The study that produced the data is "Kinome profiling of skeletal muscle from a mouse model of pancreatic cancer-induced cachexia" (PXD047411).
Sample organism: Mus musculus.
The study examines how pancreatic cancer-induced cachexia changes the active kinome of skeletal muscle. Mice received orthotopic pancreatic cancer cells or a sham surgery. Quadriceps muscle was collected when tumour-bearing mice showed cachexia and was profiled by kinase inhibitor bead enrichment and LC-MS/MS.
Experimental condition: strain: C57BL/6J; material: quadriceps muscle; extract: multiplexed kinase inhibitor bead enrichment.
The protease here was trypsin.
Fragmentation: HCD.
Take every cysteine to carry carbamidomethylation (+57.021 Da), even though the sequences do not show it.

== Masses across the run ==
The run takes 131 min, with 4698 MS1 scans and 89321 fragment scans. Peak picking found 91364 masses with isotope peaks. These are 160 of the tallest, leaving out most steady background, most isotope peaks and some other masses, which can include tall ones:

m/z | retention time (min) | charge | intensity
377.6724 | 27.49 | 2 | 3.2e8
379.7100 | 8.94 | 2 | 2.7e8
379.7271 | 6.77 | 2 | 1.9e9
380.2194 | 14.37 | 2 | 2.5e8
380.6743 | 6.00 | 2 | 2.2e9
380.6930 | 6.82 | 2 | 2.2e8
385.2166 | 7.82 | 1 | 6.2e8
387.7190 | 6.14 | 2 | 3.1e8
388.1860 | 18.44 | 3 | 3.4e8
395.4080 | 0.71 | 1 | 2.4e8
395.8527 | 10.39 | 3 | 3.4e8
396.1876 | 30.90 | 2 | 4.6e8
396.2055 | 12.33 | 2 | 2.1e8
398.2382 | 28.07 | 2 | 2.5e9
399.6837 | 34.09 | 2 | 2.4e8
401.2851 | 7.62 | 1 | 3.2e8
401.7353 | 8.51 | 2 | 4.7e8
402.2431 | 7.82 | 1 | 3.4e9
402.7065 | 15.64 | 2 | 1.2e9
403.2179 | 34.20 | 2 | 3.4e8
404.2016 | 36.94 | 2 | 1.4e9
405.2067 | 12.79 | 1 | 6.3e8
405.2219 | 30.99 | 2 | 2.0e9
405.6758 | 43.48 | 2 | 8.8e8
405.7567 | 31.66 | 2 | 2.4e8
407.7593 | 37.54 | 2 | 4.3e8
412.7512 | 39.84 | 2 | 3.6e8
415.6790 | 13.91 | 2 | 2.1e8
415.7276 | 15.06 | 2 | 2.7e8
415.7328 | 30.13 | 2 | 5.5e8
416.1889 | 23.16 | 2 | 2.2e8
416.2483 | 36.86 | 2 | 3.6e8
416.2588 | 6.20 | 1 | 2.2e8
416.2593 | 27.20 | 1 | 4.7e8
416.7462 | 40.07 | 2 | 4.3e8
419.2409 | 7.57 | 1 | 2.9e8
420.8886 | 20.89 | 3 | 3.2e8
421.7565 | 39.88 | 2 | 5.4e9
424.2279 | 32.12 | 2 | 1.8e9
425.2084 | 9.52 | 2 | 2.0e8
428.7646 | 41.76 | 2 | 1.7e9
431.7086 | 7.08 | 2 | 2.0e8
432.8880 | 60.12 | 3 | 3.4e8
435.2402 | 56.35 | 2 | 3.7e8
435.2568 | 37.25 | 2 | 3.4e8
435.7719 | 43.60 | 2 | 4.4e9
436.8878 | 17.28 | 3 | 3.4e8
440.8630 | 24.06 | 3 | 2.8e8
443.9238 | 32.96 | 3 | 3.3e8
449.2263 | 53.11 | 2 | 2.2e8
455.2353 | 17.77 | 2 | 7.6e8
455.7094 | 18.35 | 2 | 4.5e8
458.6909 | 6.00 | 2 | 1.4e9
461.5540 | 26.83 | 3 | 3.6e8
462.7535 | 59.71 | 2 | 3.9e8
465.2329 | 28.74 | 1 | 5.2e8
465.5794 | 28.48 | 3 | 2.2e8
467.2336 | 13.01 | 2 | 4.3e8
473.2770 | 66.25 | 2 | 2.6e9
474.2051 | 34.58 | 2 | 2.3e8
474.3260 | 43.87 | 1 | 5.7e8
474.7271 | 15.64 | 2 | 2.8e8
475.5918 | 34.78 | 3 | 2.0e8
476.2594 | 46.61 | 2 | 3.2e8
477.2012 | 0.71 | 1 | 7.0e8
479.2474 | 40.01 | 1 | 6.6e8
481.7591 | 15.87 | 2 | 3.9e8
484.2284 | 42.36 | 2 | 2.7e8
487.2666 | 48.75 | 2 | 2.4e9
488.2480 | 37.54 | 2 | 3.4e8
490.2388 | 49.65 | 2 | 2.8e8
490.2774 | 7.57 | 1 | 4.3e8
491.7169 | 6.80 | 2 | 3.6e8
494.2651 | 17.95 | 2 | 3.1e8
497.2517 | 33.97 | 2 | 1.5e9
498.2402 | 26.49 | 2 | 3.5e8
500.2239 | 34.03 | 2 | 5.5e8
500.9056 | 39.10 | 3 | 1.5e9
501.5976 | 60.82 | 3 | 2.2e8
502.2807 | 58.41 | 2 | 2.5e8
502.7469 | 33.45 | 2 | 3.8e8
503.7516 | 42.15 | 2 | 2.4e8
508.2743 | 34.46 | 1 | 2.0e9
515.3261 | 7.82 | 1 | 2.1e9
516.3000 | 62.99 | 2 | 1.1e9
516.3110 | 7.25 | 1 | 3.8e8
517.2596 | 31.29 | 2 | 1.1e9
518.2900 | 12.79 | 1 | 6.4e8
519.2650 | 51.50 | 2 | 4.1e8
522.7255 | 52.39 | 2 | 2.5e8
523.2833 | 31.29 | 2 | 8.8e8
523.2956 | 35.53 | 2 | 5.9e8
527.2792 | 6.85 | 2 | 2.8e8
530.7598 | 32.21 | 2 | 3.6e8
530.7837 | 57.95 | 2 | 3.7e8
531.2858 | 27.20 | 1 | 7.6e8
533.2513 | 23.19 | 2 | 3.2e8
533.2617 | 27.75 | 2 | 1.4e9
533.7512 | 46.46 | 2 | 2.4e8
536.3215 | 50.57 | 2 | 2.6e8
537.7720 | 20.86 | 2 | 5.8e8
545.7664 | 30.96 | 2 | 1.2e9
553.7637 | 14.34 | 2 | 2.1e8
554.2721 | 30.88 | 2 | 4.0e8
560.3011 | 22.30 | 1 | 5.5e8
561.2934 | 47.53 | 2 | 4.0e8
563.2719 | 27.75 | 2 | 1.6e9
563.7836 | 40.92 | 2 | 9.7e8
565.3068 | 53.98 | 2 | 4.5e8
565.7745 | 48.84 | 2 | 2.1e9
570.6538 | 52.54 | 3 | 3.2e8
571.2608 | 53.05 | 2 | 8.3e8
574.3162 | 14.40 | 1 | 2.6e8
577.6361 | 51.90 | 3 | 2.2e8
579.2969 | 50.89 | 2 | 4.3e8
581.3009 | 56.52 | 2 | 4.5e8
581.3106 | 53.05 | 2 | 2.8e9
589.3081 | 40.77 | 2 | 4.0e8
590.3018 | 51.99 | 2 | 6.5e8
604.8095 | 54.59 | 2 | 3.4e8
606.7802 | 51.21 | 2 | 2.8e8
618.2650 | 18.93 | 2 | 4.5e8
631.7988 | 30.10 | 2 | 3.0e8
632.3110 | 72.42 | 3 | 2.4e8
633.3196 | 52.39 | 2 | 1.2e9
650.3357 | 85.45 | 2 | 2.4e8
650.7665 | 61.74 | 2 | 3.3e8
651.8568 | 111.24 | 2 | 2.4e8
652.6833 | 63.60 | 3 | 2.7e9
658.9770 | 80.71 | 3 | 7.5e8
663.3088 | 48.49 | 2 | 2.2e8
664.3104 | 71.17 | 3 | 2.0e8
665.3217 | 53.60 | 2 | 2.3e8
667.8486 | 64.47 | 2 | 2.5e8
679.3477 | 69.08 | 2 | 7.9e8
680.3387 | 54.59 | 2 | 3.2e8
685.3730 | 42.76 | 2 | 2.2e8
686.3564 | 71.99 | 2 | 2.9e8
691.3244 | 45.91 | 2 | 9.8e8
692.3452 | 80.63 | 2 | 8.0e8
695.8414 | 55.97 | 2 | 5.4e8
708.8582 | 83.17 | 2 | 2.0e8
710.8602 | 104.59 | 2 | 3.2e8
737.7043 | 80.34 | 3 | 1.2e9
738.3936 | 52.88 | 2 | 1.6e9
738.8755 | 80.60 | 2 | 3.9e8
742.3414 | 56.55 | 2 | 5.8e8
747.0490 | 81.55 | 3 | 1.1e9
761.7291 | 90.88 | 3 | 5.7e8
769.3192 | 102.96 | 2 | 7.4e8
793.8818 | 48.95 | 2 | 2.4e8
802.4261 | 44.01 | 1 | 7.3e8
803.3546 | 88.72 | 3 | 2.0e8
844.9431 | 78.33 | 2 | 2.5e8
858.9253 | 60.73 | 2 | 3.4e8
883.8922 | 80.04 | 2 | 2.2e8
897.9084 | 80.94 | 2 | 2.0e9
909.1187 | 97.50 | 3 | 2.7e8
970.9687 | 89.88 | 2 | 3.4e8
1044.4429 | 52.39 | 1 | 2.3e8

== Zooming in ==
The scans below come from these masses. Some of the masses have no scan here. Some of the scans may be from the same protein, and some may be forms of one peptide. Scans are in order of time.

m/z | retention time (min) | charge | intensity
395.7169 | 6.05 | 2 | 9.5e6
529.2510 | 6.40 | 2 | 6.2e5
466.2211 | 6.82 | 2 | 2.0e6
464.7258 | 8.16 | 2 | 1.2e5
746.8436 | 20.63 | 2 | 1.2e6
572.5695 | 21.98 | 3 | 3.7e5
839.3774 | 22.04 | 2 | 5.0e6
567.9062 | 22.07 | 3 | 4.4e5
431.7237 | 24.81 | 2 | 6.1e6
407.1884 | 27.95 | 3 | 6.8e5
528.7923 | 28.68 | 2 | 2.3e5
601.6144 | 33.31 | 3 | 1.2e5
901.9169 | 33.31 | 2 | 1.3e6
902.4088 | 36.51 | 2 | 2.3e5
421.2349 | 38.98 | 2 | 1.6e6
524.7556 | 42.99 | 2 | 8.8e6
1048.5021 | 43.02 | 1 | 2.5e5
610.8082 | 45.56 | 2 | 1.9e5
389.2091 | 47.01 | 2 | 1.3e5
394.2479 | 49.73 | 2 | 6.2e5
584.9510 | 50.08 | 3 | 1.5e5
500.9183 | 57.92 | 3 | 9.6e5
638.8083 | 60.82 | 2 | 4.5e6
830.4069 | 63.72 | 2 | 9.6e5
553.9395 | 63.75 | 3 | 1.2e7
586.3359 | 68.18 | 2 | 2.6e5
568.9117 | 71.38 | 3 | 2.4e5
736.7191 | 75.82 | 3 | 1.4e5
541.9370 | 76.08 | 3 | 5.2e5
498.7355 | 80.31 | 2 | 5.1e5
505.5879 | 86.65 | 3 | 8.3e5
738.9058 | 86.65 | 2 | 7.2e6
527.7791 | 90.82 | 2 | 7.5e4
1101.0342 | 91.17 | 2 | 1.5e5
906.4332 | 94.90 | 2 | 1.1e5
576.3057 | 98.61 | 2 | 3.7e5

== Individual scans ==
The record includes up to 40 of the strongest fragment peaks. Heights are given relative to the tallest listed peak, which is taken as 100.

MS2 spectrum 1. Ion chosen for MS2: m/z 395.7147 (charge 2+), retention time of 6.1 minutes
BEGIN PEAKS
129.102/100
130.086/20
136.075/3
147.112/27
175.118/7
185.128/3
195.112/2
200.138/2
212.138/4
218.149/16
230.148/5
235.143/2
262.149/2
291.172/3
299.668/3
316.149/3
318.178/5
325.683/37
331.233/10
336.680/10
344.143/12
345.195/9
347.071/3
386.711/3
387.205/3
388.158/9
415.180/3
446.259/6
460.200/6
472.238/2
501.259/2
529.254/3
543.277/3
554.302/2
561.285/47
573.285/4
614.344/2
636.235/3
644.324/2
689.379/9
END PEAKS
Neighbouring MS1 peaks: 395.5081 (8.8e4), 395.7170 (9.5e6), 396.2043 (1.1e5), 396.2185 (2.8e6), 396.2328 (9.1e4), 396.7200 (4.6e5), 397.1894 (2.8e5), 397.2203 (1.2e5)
Best candidate: TKDDLAK (confident, 99%)
Fragment ions:
147.112: y_1
218.149: y_2
331.233: y_3
446.259: y_4
561.285: y_5
689.379: y_6
345.195: y_6++
230.148: b_2
460.200: b_4
573.285: b_5
644.324: b_6
129.102: y_1-H2O
130.086: y_1-NH3
200.138: y_2-H2O
543.277: y_5-H2O
336.680: y_6-NH3++
212.138: b_2-H2O
386.711: p-H2O++
387.205: p-NH3++
185.128: internal-LA
344.143: internal-DDL
415.180: internal-DDLA
472.238: internal-KDDL

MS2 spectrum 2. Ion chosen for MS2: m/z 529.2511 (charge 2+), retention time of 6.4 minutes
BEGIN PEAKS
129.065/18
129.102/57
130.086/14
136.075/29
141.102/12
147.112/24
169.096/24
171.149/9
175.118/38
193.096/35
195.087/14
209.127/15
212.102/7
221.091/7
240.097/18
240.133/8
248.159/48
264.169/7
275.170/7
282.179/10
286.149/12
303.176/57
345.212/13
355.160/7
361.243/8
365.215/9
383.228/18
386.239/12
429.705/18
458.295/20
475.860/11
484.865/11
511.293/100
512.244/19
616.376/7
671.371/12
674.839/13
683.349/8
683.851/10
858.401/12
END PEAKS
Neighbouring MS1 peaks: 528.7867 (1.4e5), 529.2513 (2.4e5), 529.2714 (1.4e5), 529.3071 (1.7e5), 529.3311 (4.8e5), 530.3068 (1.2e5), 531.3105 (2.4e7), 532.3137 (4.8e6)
Best candidate: unassigned

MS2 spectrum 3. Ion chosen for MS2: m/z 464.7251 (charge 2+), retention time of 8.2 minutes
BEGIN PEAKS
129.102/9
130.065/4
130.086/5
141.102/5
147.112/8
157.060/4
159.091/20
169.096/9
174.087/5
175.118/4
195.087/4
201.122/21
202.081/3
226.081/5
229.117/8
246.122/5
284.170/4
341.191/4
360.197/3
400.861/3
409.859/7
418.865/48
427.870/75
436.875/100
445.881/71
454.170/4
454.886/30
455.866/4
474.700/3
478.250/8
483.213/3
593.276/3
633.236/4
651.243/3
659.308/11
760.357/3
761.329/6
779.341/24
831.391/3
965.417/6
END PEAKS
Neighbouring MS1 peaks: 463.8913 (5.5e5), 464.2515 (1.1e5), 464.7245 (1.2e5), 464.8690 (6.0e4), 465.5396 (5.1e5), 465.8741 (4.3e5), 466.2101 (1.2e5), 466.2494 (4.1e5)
Best candidate: PATPSDGAGR (likely, 80%)
Fragment ions:
175.118: y_1
360.197: y_4
659.308: y_7
760.357: y_8
831.391: y_9
169.096: b_2
141.102: a_2

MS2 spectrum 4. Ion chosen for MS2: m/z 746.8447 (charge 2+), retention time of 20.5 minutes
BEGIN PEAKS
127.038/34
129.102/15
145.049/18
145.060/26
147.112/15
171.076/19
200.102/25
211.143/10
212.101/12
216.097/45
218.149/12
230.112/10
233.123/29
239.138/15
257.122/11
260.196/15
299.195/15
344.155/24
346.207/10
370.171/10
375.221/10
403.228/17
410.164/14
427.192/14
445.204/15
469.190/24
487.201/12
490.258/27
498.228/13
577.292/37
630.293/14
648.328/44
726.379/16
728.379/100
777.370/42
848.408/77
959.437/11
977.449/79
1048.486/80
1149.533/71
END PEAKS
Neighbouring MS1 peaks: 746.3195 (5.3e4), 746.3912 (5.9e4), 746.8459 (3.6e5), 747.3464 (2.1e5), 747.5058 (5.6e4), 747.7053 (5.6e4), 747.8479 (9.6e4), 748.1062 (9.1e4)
Best candidate: SGAQTAEAEASSGGAAK (confident, 99%)
Fragment ions:
147.112: y_1
218.149: y_2
346.207: y_4
403.228: y_5
490.258: y_6
577.292: y_7
648.328: y_8
777.370: y_9
848.408: y_10
977.449: y_11
1048.486: y_12
1149.533: y_13
145.060: b_2
216.097: b_3
344.155: b_4
445.204: b_5
129.102: y_1-H2O
959.437: y_11-H2O
630.293: y_14-H2O++
427.192: b_5-H2O
498.228: b_6-H2O
200.102: internal-AQ
212.101: internal-QT-H2O
230.112: internal-QT
257.122: internal-GAQ

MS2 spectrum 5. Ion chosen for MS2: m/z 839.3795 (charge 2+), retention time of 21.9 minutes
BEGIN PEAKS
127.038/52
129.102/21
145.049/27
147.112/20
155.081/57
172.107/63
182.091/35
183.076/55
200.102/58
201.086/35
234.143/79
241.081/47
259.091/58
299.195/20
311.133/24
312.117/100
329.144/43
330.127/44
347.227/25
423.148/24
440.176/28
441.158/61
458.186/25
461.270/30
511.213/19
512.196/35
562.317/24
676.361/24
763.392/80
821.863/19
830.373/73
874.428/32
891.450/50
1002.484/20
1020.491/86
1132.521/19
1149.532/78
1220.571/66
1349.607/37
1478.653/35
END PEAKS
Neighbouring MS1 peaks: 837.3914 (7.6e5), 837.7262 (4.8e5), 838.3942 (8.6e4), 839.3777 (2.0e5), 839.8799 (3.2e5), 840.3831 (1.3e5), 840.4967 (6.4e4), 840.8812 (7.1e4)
Best candidate: QAEEAEEQSNTNLSK (confident, 99%)
Fragment ions:
147.112: y_1
234.143: y_2
347.227: y_3
461.270: y_4
562.317: y_5
676.361: y_6
763.392: y_7
891.450: y_8
1020.491: y_9
1149.532: y_10
1220.571: y_11
1349.607: y_12
1478.653: y_13
200.102: b_2
329.144: b_3
458.186: b_4
129.102: y_1-H2O
874.428: y_8-NH3
1002.484: y_9-H2O
182.091: b_2-H2O
183.076: b_2-NH3
311.133: b_3-H2O
312.117: b_3-NH3
440.176: b_4-H2O
441.158: b_4-NH3
511.213: b_5-H2O
512.196: b_5-NH3
172.107: a_2
830.373: p-H2O++
201.086: internal-AE
241.081: internal-EE-H2O
259.091: internal-EE
330.127: internal-AEE

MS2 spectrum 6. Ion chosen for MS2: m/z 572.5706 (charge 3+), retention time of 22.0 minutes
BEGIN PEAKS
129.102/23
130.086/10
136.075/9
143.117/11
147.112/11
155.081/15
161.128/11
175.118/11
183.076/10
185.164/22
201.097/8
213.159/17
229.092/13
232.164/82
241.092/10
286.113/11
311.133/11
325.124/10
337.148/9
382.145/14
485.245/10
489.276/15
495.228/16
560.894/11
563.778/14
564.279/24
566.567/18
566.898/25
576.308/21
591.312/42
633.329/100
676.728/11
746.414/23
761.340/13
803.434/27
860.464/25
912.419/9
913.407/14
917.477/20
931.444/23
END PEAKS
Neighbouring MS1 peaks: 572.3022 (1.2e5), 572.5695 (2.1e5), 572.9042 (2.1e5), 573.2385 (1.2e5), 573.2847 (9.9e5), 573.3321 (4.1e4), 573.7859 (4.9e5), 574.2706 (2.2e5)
Best candidate: QAEEAEEQSNTNLSK with a calcium ion in place of two protons (+37.947 Da) (unlocalised) (possible, 40%)
Fragment ions:
147.112: y_1
129.102: y_1-H2O
130.086: y_1-NH3
183.076: b_2-NH3
311.133: b_3-H2O
566.567: p-H2O+++
566.898: p-NH3+++

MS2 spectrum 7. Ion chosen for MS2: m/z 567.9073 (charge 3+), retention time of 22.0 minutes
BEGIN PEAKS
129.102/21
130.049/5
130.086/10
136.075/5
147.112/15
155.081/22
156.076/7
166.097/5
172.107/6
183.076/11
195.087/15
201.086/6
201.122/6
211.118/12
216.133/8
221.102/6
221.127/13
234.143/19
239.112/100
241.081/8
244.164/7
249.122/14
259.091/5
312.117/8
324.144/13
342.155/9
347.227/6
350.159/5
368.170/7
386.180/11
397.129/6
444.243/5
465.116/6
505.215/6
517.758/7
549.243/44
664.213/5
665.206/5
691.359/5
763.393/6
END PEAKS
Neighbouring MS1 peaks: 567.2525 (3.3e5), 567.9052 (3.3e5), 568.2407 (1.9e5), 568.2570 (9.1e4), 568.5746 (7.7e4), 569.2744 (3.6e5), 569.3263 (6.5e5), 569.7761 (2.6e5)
Best candidate: QAEEAEEQSNTNLSK, carrying an aluminium ion in place of three protons (+23.958 Da) at an undetermined site (possible, 40%)
Fragment ions:
147.112: y_1
234.143: y_2
347.227: y_3
763.393: y_7
129.102: y_1-H2O
130.086: y_1-NH3
216.133: y_2-H2O
444.243: y_4-NH3
183.076: b_2-NH3
312.117: b_3-NH3
465.116: b_4-NH3
664.213: b_6-H2O
665.206: b_6-NH3
172.107: a_2

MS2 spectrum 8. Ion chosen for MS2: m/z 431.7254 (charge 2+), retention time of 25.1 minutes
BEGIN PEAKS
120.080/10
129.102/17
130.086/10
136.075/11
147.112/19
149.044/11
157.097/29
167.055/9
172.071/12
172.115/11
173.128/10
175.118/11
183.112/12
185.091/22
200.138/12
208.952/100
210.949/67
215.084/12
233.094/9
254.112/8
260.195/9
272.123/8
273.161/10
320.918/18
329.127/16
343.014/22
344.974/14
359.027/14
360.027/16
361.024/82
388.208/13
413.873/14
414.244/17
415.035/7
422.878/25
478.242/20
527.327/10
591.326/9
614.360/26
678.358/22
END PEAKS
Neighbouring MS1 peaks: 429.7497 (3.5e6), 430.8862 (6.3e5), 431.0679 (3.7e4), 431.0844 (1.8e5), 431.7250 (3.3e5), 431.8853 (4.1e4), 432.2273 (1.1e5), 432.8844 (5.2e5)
Best candidate: SPSLGVM(+15.99)R (confident, 99%)
Fragment ions:
175.118: y_1
478.242: y_4
591.326: y_5
678.358: y_6
388.208: y_7++
185.091: b_2
272.123: b_3
414.244: y_4-CH4SO
527.327: y_5-CH4SO
614.360: y_6-CH4SO
254.112: b_3-H2O
157.097: a_2

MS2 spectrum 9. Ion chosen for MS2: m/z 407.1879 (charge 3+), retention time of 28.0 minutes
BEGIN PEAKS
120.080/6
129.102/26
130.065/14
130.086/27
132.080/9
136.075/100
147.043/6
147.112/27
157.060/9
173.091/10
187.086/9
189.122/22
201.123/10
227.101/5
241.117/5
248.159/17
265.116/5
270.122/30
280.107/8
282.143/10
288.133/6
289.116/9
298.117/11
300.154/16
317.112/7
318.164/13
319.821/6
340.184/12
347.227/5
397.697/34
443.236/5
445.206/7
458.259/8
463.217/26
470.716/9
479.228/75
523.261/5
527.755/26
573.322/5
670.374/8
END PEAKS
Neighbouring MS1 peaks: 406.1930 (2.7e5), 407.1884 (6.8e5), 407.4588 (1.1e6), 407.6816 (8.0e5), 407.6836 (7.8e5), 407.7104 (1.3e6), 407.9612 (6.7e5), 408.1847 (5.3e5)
Best candidate: AEIDSHSFGEK (possible, 60%) or DPQDEESAVTK picked at isotope +1 (unlikely, 5%)
Different peptides fit this precursor.
Fragment ions for the first candidate:
147.112: y_1
129.102: y_1-H2O
130.086: y_1-NH3
463.217: y_4-NH3
173.091: a_2
120.080: imm. F

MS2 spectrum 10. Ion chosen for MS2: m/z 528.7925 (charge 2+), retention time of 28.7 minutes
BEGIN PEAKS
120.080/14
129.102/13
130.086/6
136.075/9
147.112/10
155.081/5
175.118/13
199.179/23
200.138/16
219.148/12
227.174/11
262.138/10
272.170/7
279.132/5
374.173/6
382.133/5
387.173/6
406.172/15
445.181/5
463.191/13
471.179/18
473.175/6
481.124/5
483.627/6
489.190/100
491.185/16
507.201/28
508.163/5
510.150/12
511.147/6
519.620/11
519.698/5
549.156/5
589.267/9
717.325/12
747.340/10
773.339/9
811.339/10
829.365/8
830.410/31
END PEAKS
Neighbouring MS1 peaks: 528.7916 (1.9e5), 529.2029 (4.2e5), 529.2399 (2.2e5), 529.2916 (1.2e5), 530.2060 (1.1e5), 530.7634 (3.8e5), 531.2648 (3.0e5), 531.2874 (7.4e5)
Best candidate: IILQNDNAR (confident, 99%)
Fragment ions:
175.118: y_1
589.267: y_5
717.325: y_6
830.410: y_7
227.174: b_2
199.179: a_2

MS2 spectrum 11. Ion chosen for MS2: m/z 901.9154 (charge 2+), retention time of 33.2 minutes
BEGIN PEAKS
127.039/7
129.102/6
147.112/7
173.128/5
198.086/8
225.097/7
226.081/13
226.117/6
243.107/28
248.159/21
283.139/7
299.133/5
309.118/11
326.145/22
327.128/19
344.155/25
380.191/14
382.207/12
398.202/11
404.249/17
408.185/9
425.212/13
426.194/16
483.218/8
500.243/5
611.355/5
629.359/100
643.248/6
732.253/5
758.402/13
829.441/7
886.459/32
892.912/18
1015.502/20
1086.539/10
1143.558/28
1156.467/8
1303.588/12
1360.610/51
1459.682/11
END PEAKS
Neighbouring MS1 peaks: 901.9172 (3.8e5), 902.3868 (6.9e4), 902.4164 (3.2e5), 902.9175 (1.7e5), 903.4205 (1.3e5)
Best candidate: QNTVGCGAEGAEPQGVTK (confident, 99%)
Fragment ions:
147.112: y_1
248.159: y_2
404.249: y_4
629.359: y_6
758.402: y_7
829.441: y_8
886.459: y_9
1015.502: y_10
1086.539: y_11
1143.558: y_12
1303.588: y_13
1360.610: y_14
1459.682: y_15
243.107: b_2
344.155: b_3
500.243: b_5
129.102: y_1-H2O
225.097: b_2-H2O
226.081: b_2-NH3
326.145: b_3-H2O
327.128: b_3-NH3
425.212: b_4-H2O
426.194: b_4-NH3
483.218: b_5-NH3
643.248: b_6-NH3
1156.467: b_12-H2O
892.912: p-H2O++
226.117: internal-PQ
283.139: internal-PQG
382.207: internal-PQGV

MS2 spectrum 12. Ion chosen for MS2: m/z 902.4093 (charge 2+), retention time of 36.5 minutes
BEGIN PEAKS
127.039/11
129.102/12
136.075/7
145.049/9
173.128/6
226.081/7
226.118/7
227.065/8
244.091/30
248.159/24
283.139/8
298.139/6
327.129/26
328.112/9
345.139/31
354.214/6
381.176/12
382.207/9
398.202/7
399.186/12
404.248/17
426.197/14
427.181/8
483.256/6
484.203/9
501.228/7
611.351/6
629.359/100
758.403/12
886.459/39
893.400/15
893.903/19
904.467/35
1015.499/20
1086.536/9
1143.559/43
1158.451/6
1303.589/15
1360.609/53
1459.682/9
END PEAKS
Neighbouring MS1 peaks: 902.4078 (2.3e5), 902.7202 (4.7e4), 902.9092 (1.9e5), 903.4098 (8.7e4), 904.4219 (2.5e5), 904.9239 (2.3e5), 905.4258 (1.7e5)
Compared with scan 11, this peptide measures about 0.99 Da heavier. Shared peaks include scan 11's y_7, y_9, y_10, y_11, y_12, y_13, y_14 and y_15. Moved by the same mass: that scan's b_2 to 244.091, b_3 to 345.139, b_5 to 501.228.
Best candidate: QN(+0.98)TVGCGAEGAEPQGVTK (probable, 95%)
Fragment ions:
248.159: y_2
404.248: y_4
629.359: y_6
758.403: y_7
886.459: y_9
1015.499: y_10
1086.536: y_11
1143.559: y_12
1303.589: y_13
1360.609: y_14
1459.682: y_15
244.091: b_2
345.139: b_3
501.228: b_5
129.102: y_1-H2O
611.351: y_6-H2O
226.081: b_2-H2O
227.065: b_2-NH3
327.129: b_3-H2O
328.112: b_3-NH3
426.197: b_4-H2O
427.181: b_4-NH3
484.203: b_5-NH3
893.400: p-H2O++
893.903: p-NH3++
226.118: internal-PQ
283.139: internal-PQG
298.139: internal-AEP
382.207: internal-PQGV
483.256: internal-PQGVT

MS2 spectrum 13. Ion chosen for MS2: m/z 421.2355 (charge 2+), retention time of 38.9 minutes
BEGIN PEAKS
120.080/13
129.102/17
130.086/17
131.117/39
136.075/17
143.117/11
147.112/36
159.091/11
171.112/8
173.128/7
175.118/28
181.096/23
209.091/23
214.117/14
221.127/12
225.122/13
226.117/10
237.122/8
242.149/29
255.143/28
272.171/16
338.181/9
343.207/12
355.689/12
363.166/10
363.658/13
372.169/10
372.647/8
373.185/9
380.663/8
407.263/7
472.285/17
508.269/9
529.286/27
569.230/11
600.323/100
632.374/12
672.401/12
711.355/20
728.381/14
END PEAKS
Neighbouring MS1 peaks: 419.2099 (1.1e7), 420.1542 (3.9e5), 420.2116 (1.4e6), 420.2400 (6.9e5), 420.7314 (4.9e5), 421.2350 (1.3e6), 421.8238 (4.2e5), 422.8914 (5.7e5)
Best candidate: LQAWAPR (confident, 99%)
Fragment ions:
175.118: y_1
272.171: y_2
343.207: y_3
529.286: y_4
600.323: y_5
728.381: y_6
242.149: b_2
255.143: y_2-NH3
711.355: y_6-NH3
225.122: b_2-NH3
159.091: imm. W

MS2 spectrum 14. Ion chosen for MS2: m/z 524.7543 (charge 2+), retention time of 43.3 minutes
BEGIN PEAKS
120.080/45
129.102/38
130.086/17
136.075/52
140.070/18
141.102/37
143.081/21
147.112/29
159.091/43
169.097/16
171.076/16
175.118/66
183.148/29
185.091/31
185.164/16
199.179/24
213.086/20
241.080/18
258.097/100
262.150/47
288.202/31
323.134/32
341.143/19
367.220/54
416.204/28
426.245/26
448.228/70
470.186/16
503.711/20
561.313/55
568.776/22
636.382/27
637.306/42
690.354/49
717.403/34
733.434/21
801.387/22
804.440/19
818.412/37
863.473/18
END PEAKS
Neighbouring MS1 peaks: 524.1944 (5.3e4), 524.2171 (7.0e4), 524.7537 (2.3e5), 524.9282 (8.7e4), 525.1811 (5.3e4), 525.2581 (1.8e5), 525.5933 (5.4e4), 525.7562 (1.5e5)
Best candidate: ETQELWSR (confident, 99%)
Fragment ions:
175.118: y_1
262.150: y_2
448.228: y_3
561.313: y_4
690.354: y_5
818.412: y_6
801.387: y_6-NH3
213.086: b_2-H2O
341.143: b_3-H2O
470.186: b_4-H2O
159.091: imm. W

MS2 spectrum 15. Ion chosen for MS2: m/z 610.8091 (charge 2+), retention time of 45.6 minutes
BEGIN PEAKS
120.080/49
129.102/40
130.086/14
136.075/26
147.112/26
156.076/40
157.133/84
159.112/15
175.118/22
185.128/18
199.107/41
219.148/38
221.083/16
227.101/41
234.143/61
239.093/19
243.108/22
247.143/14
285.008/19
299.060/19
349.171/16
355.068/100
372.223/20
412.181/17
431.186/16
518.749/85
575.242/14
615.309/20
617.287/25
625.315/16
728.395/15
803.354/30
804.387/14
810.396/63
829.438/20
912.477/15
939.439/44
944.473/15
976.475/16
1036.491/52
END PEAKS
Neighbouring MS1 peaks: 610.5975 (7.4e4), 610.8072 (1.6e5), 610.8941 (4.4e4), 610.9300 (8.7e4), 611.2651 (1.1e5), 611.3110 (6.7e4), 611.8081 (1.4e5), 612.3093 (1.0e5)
Best candidate: AIPEGQYIDSK (confident, 99%)
Fragment ions:
147.112: y_1
234.143: y_2
349.171: y_3
625.315: y_5
810.396: y_7
939.439: y_8
1036.491: y_9
518.749: y_9++
185.128: b_2
129.102: y_1-H2O
130.086: y_1-NH3
157.133: a_2
199.107: internal-PE-CO
227.101: internal-PE
412.181: internal-PEGQ
575.242: internal-PEGQY
136.075: imm. Y

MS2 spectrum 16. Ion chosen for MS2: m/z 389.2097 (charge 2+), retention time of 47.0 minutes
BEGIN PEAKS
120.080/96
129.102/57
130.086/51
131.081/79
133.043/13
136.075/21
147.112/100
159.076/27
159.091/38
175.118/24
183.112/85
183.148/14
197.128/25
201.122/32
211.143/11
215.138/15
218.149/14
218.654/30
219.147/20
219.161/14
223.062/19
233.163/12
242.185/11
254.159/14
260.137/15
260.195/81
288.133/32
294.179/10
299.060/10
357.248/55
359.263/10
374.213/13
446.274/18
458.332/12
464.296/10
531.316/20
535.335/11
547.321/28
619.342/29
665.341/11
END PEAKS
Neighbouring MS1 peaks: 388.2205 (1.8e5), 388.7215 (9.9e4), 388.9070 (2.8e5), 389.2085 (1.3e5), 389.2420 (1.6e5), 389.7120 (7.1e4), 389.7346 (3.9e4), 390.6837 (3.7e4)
Best candidate: SAFDPLK (probable, 90%)
Fragment ions:
147.112: y_1
260.195: y_2
357.248: y_3
619.342: y_5
159.076: b_2
129.102: y_1-H2O
130.086: y_1-NH3
242.185: y_2-H2O
288.133: b_3-H2O
131.081: a_2
183.148: internal-PL-CO
211.143: internal-PL
120.080: imm. F

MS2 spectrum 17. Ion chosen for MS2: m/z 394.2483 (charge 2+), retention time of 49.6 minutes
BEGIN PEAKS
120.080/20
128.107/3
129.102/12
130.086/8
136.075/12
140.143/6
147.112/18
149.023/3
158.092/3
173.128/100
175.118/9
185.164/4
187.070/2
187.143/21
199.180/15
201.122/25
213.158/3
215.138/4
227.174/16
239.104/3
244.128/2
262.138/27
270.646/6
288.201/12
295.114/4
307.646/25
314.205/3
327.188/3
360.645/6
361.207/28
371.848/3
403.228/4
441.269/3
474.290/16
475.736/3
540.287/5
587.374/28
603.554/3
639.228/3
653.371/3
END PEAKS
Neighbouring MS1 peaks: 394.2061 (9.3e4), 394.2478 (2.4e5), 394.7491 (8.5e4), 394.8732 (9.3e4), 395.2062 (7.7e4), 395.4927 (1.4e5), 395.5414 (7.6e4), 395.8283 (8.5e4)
Best candidate: SILVLDK (probable, 85%)
Fragment ions:
147.112: y_1
262.138: y_2
474.290: y_4
587.374: y_5
201.122: b_2
314.205: b_3
129.102: y_1-H2O
130.086: y_1-NH3
244.128: y_2-H2O
173.128: a_2
185.164: internal-LV-CO
199.180: internal-IL-CO
213.158: internal-LV
227.174: internal-IL
441.269: internal-LVLD

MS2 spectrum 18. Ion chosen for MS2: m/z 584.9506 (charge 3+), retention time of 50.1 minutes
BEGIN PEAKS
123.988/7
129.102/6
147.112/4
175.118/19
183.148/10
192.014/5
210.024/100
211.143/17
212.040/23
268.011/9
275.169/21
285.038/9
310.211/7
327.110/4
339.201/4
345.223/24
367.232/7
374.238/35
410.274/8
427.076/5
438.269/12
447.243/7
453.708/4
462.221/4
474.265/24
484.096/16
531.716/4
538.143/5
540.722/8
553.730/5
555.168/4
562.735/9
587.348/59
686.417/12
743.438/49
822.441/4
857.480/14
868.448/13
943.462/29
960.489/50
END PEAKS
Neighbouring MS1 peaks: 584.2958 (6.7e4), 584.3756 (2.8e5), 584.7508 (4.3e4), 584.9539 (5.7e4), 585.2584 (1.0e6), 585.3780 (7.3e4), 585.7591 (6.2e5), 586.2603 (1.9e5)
Best candidate: LFSGAQTAEAEASSGGAAK (possible, 40%)
Fragment ions:
147.112: y_1
129.102: y_1-H2O

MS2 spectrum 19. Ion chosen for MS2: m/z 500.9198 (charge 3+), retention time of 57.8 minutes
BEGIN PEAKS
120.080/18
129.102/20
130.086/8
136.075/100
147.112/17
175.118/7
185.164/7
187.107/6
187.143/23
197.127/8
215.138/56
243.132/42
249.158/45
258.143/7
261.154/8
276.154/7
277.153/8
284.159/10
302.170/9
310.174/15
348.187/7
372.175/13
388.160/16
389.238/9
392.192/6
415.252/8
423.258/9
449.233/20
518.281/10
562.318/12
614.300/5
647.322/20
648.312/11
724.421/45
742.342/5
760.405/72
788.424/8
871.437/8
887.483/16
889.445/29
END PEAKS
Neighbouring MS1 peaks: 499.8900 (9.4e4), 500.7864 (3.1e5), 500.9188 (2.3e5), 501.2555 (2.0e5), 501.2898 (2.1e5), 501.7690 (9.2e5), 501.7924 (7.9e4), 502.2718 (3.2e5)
Best candidate: SYHIFYQITSNK (confident, 99%)
Fragment ions:
147.112: y_1
261.154: y_2
348.187: y_3
449.233: y_4
562.318: y_5
388.160: b_3
648.312: b_5
129.102: y_1-H2O
130.086: y_1-NH3
284.159: internal-ITS-H2O
302.170: internal-ITS
120.080: imm. F
136.075: imm. Y
Likely also present: LEIEELEK/2 at m/z 501.77, with b_2 243.132, y_2 276.154, y_3 389.238, y_4 518.281, b_5 614.300, y_5 647.322, y_6 760.405, y_7 889.445

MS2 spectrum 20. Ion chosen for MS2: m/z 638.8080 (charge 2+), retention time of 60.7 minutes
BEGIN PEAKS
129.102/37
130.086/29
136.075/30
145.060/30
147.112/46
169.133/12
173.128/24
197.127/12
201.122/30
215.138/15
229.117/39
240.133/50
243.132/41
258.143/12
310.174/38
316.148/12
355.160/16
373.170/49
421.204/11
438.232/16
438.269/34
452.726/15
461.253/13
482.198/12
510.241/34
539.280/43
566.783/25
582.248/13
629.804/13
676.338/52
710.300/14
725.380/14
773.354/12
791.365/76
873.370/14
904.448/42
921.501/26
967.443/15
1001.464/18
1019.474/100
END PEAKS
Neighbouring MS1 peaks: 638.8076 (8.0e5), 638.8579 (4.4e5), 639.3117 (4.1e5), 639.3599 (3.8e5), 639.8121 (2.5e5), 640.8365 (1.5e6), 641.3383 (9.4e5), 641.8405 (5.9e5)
Best candidate: KEDLDIVCER (probable, 90%)
Fragment ions:
676.338: y_5
791.365: y_6
904.448: y_7
452.726: y_7++
1019.474: y_8
510.241: y_8++
258.143: b_2
373.170: b_3
773.354: y_6-H2O
1001.464: y_8-H2O
240.133: b_2-H2O
355.160: b_3-H2O
629.804: p-H2O++
201.122: internal-DL-CO
229.117: internal-DL

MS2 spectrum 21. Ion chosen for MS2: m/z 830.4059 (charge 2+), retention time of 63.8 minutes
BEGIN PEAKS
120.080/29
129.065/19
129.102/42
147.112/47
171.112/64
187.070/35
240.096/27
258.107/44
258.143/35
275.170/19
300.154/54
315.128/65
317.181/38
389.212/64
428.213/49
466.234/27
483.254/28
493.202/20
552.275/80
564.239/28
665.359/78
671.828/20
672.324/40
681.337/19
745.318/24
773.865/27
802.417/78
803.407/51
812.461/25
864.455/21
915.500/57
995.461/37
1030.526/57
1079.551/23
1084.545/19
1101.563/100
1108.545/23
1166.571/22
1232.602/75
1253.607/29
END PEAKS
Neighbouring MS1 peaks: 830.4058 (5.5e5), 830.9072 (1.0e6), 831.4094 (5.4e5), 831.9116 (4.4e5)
Best candidate: LGEQMADLHLYNQK (confident, 99%)
Fragment ions:
147.112: y_1
275.170: y_2
389.212: y_3
552.275: y_4
665.359: y_5
802.417: y_6
915.500: y_7
1030.526: y_8
1101.563: y_9
1232.602: y_10
773.865: y_13++
171.112: b_2
300.154: b_3
428.213: b_4
745.318: b_7
995.461: b_9
1108.545: b_10
129.102: y_1-H2O
258.143: y_2-NH3
1084.545: y_9-NH3
671.828: y_11-H2O++
672.324: y_11-NH3++
187.070: internal-GE
240.096: internal-EQ-H2O
258.107: internal-EQ
315.128: internal-GEQ

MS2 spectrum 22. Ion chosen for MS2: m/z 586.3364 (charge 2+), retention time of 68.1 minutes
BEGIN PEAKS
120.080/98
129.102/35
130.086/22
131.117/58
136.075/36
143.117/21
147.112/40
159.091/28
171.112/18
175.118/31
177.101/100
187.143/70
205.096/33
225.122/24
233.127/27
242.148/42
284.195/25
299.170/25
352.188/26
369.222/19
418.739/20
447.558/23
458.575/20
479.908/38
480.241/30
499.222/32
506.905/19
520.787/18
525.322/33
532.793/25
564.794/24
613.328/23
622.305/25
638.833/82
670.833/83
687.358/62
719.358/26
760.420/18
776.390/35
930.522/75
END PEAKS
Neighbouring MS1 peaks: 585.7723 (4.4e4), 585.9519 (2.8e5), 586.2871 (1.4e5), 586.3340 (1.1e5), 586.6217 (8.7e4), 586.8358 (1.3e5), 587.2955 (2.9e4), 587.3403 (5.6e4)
Best candidate: LQGLNSADLLK (confident, 99%)
Fragment ions:
147.112: y_1
760.420: y_7
930.522: y_9
242.148: b_2
299.170: b_3
613.328: b_6
129.102: y_1-H2O
130.086: y_1-NH3
520.787: y_10-H2O++
225.122: b_2-NH3

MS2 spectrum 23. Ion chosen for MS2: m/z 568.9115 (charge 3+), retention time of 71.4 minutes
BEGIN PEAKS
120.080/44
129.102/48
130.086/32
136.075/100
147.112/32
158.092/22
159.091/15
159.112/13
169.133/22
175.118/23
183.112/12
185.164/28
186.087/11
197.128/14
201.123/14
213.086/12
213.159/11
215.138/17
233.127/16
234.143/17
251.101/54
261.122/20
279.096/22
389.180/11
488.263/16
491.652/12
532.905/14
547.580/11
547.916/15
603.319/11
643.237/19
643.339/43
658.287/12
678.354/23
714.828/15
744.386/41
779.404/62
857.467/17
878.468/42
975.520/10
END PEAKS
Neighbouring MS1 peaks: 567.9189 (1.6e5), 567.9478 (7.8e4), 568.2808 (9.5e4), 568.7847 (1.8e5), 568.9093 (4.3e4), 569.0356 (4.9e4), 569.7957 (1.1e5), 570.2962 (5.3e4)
Best candidate: M(+15.99)EIDDLASNVETVSK with a calcium ion in place of two protons (+37.947 Da) (unlocalised) (unlikely, 35%)
Fragment ions:
147.112: y_1
234.143: y_2
658.287: y_12++
714.828: y_13++
129.102: y_1-H2O
130.086: y_1-NH3
213.086: b_2-CH4SO
547.580: p-CH4SO+++
547.916: p-CH4SO+++ isotope

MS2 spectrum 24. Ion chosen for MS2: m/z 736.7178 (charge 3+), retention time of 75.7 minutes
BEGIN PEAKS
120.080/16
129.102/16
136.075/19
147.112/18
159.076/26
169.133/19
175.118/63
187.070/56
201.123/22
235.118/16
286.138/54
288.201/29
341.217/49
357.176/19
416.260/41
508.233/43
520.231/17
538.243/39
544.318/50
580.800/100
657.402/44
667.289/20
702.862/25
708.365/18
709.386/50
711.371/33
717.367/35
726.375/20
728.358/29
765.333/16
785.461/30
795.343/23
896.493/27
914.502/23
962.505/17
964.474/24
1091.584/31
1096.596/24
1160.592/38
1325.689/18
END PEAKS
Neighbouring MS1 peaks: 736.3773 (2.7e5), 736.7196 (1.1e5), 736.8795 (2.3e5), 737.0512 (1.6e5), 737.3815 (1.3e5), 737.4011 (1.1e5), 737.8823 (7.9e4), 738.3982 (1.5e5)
Best candidate: DAVAGEVVAAPHPWVPPSSPPK (probable, 90%)
Fragment ions:
147.112: y_1
341.217: y_3
709.386: y_7
1091.584: y_10
1325.689: y_12
187.070: b_2
286.138: b_3
357.176: b_4
129.102: y_1-H2O
159.076: a_2

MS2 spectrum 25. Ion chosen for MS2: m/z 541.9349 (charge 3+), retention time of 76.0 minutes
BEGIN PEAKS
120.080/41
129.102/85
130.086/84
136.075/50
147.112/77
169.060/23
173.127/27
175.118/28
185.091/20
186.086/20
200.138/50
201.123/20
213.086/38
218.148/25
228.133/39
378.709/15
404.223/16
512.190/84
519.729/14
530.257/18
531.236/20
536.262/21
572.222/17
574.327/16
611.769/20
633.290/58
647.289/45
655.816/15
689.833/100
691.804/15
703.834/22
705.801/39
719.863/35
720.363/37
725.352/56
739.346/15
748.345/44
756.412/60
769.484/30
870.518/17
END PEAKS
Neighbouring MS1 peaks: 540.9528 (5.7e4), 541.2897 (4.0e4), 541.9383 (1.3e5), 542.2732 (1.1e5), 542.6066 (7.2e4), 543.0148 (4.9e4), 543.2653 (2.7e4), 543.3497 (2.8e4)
Best candidate: GQTVEQVTNAVGALAK, carrying a calcium ion in place of two protons (+37.947 Da) at an undetermined site (possible, 40%)
Fragment ions:
147.112: y_1
218.148: y_2
719.863: y_14++
186.086: b_2
129.102: y_1-H2O
130.086: y_1-NH3
200.138: y_2-H2O
201.123: y_2-NH3
169.060: b_2-NH3
536.262: p-NH3+++
228.133: internal-AVG
720.363: y_14++ isotope

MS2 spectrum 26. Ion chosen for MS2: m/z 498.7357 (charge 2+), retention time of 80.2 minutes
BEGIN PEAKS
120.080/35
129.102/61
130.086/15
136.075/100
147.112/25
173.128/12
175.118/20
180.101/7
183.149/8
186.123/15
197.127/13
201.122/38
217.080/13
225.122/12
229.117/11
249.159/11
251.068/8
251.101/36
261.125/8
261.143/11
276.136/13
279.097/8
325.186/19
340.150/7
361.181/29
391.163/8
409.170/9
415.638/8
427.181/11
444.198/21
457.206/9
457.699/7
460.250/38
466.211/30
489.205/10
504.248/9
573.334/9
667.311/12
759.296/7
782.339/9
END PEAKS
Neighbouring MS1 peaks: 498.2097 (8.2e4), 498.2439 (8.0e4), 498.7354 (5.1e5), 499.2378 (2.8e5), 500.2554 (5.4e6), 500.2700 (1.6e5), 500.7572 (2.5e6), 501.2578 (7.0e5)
Best candidate: DITYEPMK (likely, 80%)
Fragment ions:
147.112: y_1
504.248: y_4
667.311: y_5
229.117: b_2
129.102: y_1-H2O
130.086: y_1-NH3
261.125: y_2-NH3
201.122: a_2
136.075: imm. Y

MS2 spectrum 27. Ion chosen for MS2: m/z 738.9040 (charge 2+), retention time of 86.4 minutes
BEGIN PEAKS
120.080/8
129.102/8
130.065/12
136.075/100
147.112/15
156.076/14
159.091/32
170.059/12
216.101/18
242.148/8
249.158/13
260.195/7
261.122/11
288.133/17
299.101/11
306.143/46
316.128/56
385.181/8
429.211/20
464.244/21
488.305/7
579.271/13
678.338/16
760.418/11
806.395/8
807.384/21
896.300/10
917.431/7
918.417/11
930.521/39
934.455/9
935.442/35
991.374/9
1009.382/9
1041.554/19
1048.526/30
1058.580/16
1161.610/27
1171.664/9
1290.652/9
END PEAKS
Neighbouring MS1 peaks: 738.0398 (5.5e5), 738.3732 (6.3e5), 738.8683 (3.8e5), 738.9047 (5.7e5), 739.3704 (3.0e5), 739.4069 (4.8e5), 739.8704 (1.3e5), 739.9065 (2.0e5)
Relative to scan 22, this peptide measures about 305.14 Da heavier. Shared peaks include that scan's y_1, y_7 and y_9.
Best candidate: AAYLQGLNSADLLK (confident, 99%)
Fragment ions:
147.112: y_1
260.195: y_2
488.305: y_4
760.418: y_7
930.521: y_9
1058.580: y_10
1171.664: y_11
306.143: b_3
129.102: y_1-H2O
1041.554: y_10-NH3
288.133: b_3-H2O
136.075: imm. Y
Likely also present: WELLQQVDTSTR/2 at m/z 738.37, with b_2 316.128, b_3 429.211, y_4 464.244, y_5 579.271, y_6 678.338, y_7 806.395, y_8 934.455

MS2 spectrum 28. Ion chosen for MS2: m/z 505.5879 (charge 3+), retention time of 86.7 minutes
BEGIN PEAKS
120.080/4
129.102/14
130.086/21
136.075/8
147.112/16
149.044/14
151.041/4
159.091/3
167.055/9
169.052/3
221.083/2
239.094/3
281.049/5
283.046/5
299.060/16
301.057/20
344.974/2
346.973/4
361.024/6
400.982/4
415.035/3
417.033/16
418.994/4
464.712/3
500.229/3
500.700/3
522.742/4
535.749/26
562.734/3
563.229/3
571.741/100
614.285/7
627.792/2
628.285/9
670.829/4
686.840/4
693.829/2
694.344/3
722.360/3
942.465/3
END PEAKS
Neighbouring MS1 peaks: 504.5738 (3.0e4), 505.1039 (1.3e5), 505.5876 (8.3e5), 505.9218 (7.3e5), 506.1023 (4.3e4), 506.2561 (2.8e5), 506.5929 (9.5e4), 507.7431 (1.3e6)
Best candidate: AAYLQGLNSADLLK with a calcium ion in place of two protons (+37.947 Da) (unlocalised) (possible, 40%)
Fragment ions:
147.112: y_1
686.840: y_12++
722.360: y_13++
129.102: y_1-H2O
130.086: y_1-NH3
136.075: imm. Y

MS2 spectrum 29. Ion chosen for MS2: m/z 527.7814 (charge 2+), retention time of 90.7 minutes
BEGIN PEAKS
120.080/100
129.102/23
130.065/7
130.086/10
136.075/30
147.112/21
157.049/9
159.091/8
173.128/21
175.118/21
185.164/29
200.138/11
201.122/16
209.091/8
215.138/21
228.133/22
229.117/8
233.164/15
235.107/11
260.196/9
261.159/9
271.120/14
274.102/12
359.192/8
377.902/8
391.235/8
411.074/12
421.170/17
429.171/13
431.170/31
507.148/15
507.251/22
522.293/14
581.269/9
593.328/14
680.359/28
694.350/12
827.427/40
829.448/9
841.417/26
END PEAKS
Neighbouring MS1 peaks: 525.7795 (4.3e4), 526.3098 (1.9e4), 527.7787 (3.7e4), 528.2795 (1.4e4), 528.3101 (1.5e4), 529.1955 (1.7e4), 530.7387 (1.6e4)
Best candidate: GGIFSADFLK (confident, 99%)
Fragment ions:
147.112: y_1
260.196: y_2
522.293: y_4
593.328: y_5
680.359: y_6
827.427: y_7
228.133: b_3
129.102: y_1-H2O
130.086: y_1-NH3
200.138: a_3
274.102: internal-SAD
421.170: internal-FSAD
120.080: imm. F

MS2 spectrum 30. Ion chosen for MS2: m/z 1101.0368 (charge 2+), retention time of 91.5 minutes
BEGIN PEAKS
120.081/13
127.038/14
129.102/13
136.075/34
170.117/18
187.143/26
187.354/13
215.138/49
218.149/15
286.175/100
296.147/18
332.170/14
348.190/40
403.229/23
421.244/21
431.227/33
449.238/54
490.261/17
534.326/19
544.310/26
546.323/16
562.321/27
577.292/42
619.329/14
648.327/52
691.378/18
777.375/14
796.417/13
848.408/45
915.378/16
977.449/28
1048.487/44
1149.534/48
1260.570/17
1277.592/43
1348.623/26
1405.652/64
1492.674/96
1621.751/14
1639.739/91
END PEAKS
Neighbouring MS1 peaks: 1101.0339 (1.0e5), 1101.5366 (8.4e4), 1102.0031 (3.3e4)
Relative to scan 4, this peptide measures about 708.38 Da heavier. Recurring here: that scan's y_6, y_7, y_8, y_9, y_10, y_11, y_12 and y_13.
Best candidate: TLAYLFSGAQTAEAEASSGGAAK (confident, 99%)
Fragment ions:
218.149: y_2
403.229: y_5
490.261: y_6
577.292: y_7
648.327: y_8
777.375: y_9
848.408: y_10
977.449: y_11
1048.487: y_12
1149.534: y_13
1277.592: y_14
1348.623: y_15
1405.652: y_16
1492.674: y_17
1639.739: y_18
215.138: b_2
286.175: b_3
449.238: b_4
562.321: b_5
796.417: b_7
129.102: y_1-H2O
1260.570: y_14-NH3
1621.751: y_18-H2O
431.227: b_4-H2O
544.310: b_5-H2O
691.378: b_6-H2O
187.143: a_2
421.244: a_4
534.326: a_5
348.190: internal-LAY
120.081: imm. F
136.075: imm. Y

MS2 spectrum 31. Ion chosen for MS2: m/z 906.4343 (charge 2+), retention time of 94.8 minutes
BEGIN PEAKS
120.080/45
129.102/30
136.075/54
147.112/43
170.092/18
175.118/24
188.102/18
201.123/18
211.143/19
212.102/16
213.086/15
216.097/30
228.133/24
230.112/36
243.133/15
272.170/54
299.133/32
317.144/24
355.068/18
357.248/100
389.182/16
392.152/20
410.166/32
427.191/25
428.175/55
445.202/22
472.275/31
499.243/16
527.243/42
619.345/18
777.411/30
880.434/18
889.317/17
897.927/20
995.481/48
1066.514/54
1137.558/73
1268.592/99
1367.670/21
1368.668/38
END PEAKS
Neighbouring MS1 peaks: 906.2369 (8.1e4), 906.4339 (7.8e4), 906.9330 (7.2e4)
Relative to scan 16, this peptide measures about 1034.45 Da heavier. Shared peaks include that scan's y_1, y_3 and y_5.
Best candidate: QSTQVMAASMSAFDPLK (confident, 99%)
Fragment ions:
147.112: y_1
357.248: y_3
472.275: y_4
619.345: y_5
777.411: y_7
995.481: y_9
1066.514: y_10
1137.558: y_11
1268.592: y_12
1367.670: y_13
216.097: b_2
317.144: b_3
445.202: b_4
129.102: y_1-H2O
299.133: b_3-H2O
427.191: b_4-H2O
428.175: b_4-NH3
527.243: b_5-NH3
188.102: a_2
897.927: p-NH3++
211.143: internal-PL
212.102: internal-TQ-H2O
213.086: internal-DP
228.133: internal-QV
230.112: internal-TQ
120.080: imm. F

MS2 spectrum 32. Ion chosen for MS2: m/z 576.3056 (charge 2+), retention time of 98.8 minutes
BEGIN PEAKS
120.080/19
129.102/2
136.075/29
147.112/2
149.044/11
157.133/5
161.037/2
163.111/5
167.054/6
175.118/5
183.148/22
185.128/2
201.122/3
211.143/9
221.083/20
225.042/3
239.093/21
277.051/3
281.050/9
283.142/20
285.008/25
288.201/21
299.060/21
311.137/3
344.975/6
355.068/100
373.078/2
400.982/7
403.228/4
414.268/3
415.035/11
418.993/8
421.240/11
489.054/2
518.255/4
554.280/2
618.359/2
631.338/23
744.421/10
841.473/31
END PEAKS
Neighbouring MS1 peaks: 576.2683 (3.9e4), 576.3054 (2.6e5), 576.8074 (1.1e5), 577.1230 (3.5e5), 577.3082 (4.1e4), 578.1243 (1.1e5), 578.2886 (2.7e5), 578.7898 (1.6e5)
Best candidate: YFPIIDDLR (confident, 99%)
Fragment ions:
175.118: y_1
288.201: y_2
403.228: y_3
518.255: y_4
631.338: y_5
744.421: y_6
841.473: y_7
421.240: y_7++
311.137: b_2
283.142: a_2
554.280: internal-PIIDD
120.080: imm. F
136.075: imm. Y

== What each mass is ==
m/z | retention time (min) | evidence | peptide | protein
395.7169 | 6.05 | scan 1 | TKDDLAK | Myh2
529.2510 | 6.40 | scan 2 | unlabelled | -
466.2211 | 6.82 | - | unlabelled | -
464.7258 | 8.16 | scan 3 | PATPSDGAGR (uncertain) | Jph2, if the peptide is right
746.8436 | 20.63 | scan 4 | SGAQTAEAEASSGGAAK | Myh2
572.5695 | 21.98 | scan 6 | QAEEAEEQSNTNLSK plus a calcium ion in place of two protons (+37.947 Da), site not determined (only a guess) | Myh2, if the peptide is right
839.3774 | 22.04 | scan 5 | QAEEAEEQSNTNLSK | Myh2
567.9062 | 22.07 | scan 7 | QAEEAEEQSNTNLSK plus an aluminium ion in place of three protons (+23.958 Da), site not determined (only a guess) | Myh2, if the peptide is right
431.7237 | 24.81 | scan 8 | SPSLGVM(+15.99)R | Fn3k
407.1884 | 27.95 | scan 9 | AEIDSHSFGEK (uncertain) | Bnip3, if the peptide is right
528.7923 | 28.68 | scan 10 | IILQNDNAR | Krt27 (or a close relative), a contaminant
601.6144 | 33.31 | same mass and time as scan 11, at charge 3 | QNTVGCGAEGAEPQGVTK | Fn3k
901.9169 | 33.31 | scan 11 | QNTVGCGAEGAEPQGVTK | Fn3k
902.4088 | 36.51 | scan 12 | QN(+0.98)TVGCGAEGAEPQGVTK | Fn3k
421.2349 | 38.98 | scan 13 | LQAWAPR | Jsrp1
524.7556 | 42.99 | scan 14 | ETQELWSR | Fn3k
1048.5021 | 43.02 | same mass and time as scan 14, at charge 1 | ETQELWSR | Fn3k
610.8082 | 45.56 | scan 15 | AIPEGQYIDSK | Myh2
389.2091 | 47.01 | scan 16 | SAFDPLK | Tfg
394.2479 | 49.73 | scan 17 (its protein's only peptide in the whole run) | SILVLDK | Ppp3r2 (rests on one peptide)
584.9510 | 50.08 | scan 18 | LFSGAQTAEAEASSGGAAK (only a guess) | Myh2, if the peptide is right
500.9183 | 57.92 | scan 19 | SYHIFYQITSNK | Myh2 (or a close relative)
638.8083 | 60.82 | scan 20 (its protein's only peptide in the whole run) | KEDLDIVCER | Mlh1 (rests on one peptide)
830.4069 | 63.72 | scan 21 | LGEQMADLHLYNQK | Fn3k
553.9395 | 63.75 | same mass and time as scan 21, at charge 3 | LGEQMADLHLYNQK | Fn3k
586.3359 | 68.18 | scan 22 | LQGLNSADLLK | Myh2
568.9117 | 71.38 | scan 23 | M(+15.99)EIDDLASNVETVSK, carrying a calcium ion in place of two protons (+37.947 Da) at an undetermined site (only a guess) | Myh2, if the peptide is right
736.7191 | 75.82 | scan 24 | DAVAGEVVAAPHPWVPPSSPPK | Jsrp1
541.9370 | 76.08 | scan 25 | GQTVEQVTNAVGALAK with a calcium ion in place of two protons (+37.947 Da); the site is not settled (only a guess) | Myh2, if the peptide is right
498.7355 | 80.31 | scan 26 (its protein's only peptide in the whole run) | DITYEPMK (uncertain) | Kctd19, if the peptide is right (rests on one peptide)
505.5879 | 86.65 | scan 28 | AAYLQGLNSADLLK with a calcium ion in place of two protons (+37.947 Da); the site is not settled (only a guess) | Myh2, if the peptide is right
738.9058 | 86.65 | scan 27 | AAYLQGLNSADLLK | Myh2
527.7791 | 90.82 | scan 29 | GGIFSADFLK | Bnip3
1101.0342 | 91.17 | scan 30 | TLAYLFSGAQTAEAEASSGGAAK | Myh2
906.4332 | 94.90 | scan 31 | QSTQVMAASMSAFDPLK | Tfg
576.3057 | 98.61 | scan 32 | YFPIIDDLR | Krt27 (or a close relative), a contaminant

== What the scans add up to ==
- Scans 1, 4, 5, 15, 19, 22, 27 and 30: 8 peptides of Myosin-2 (Myh2, G3UW82). These scans cover residues 285-296, 387-400, 619-641, 736-746, 866-872 and 1888-1902 of its 1942 residues. 1 of the peptides could also come from a close relative. Scans 6, 7, 18, 23, 25 and 28 may belong here too.
- Scans 8, 11, 12, 14 and 21: 4 peptides of Fructosamine-3-kinase (Fn3k, Q9ER35). These scans cover residues 103-116, 125-142, 188-195 and 298-305 of its 309 residues.
- Scans 10 and 32: 2 peptides of Keratin, type I cytoskeletal 27 (Krt27, Q9Z320), a common contaminant. These scans cover residues 128-136 and 149-157 of its 448 residues.
- Scans 13 and 24: 2 peptides of Junctional sarcoplasmic reticulum protein 1 (Jsrp1, Q3MI48). These scans cover residues 150-171 and 308-314 of its 332 residues.
- Scans 16 and 31: 2 peptides of TFG protein (Tfg, Q9Z1A1). These scans cover residues 157-173 of its 397 residues.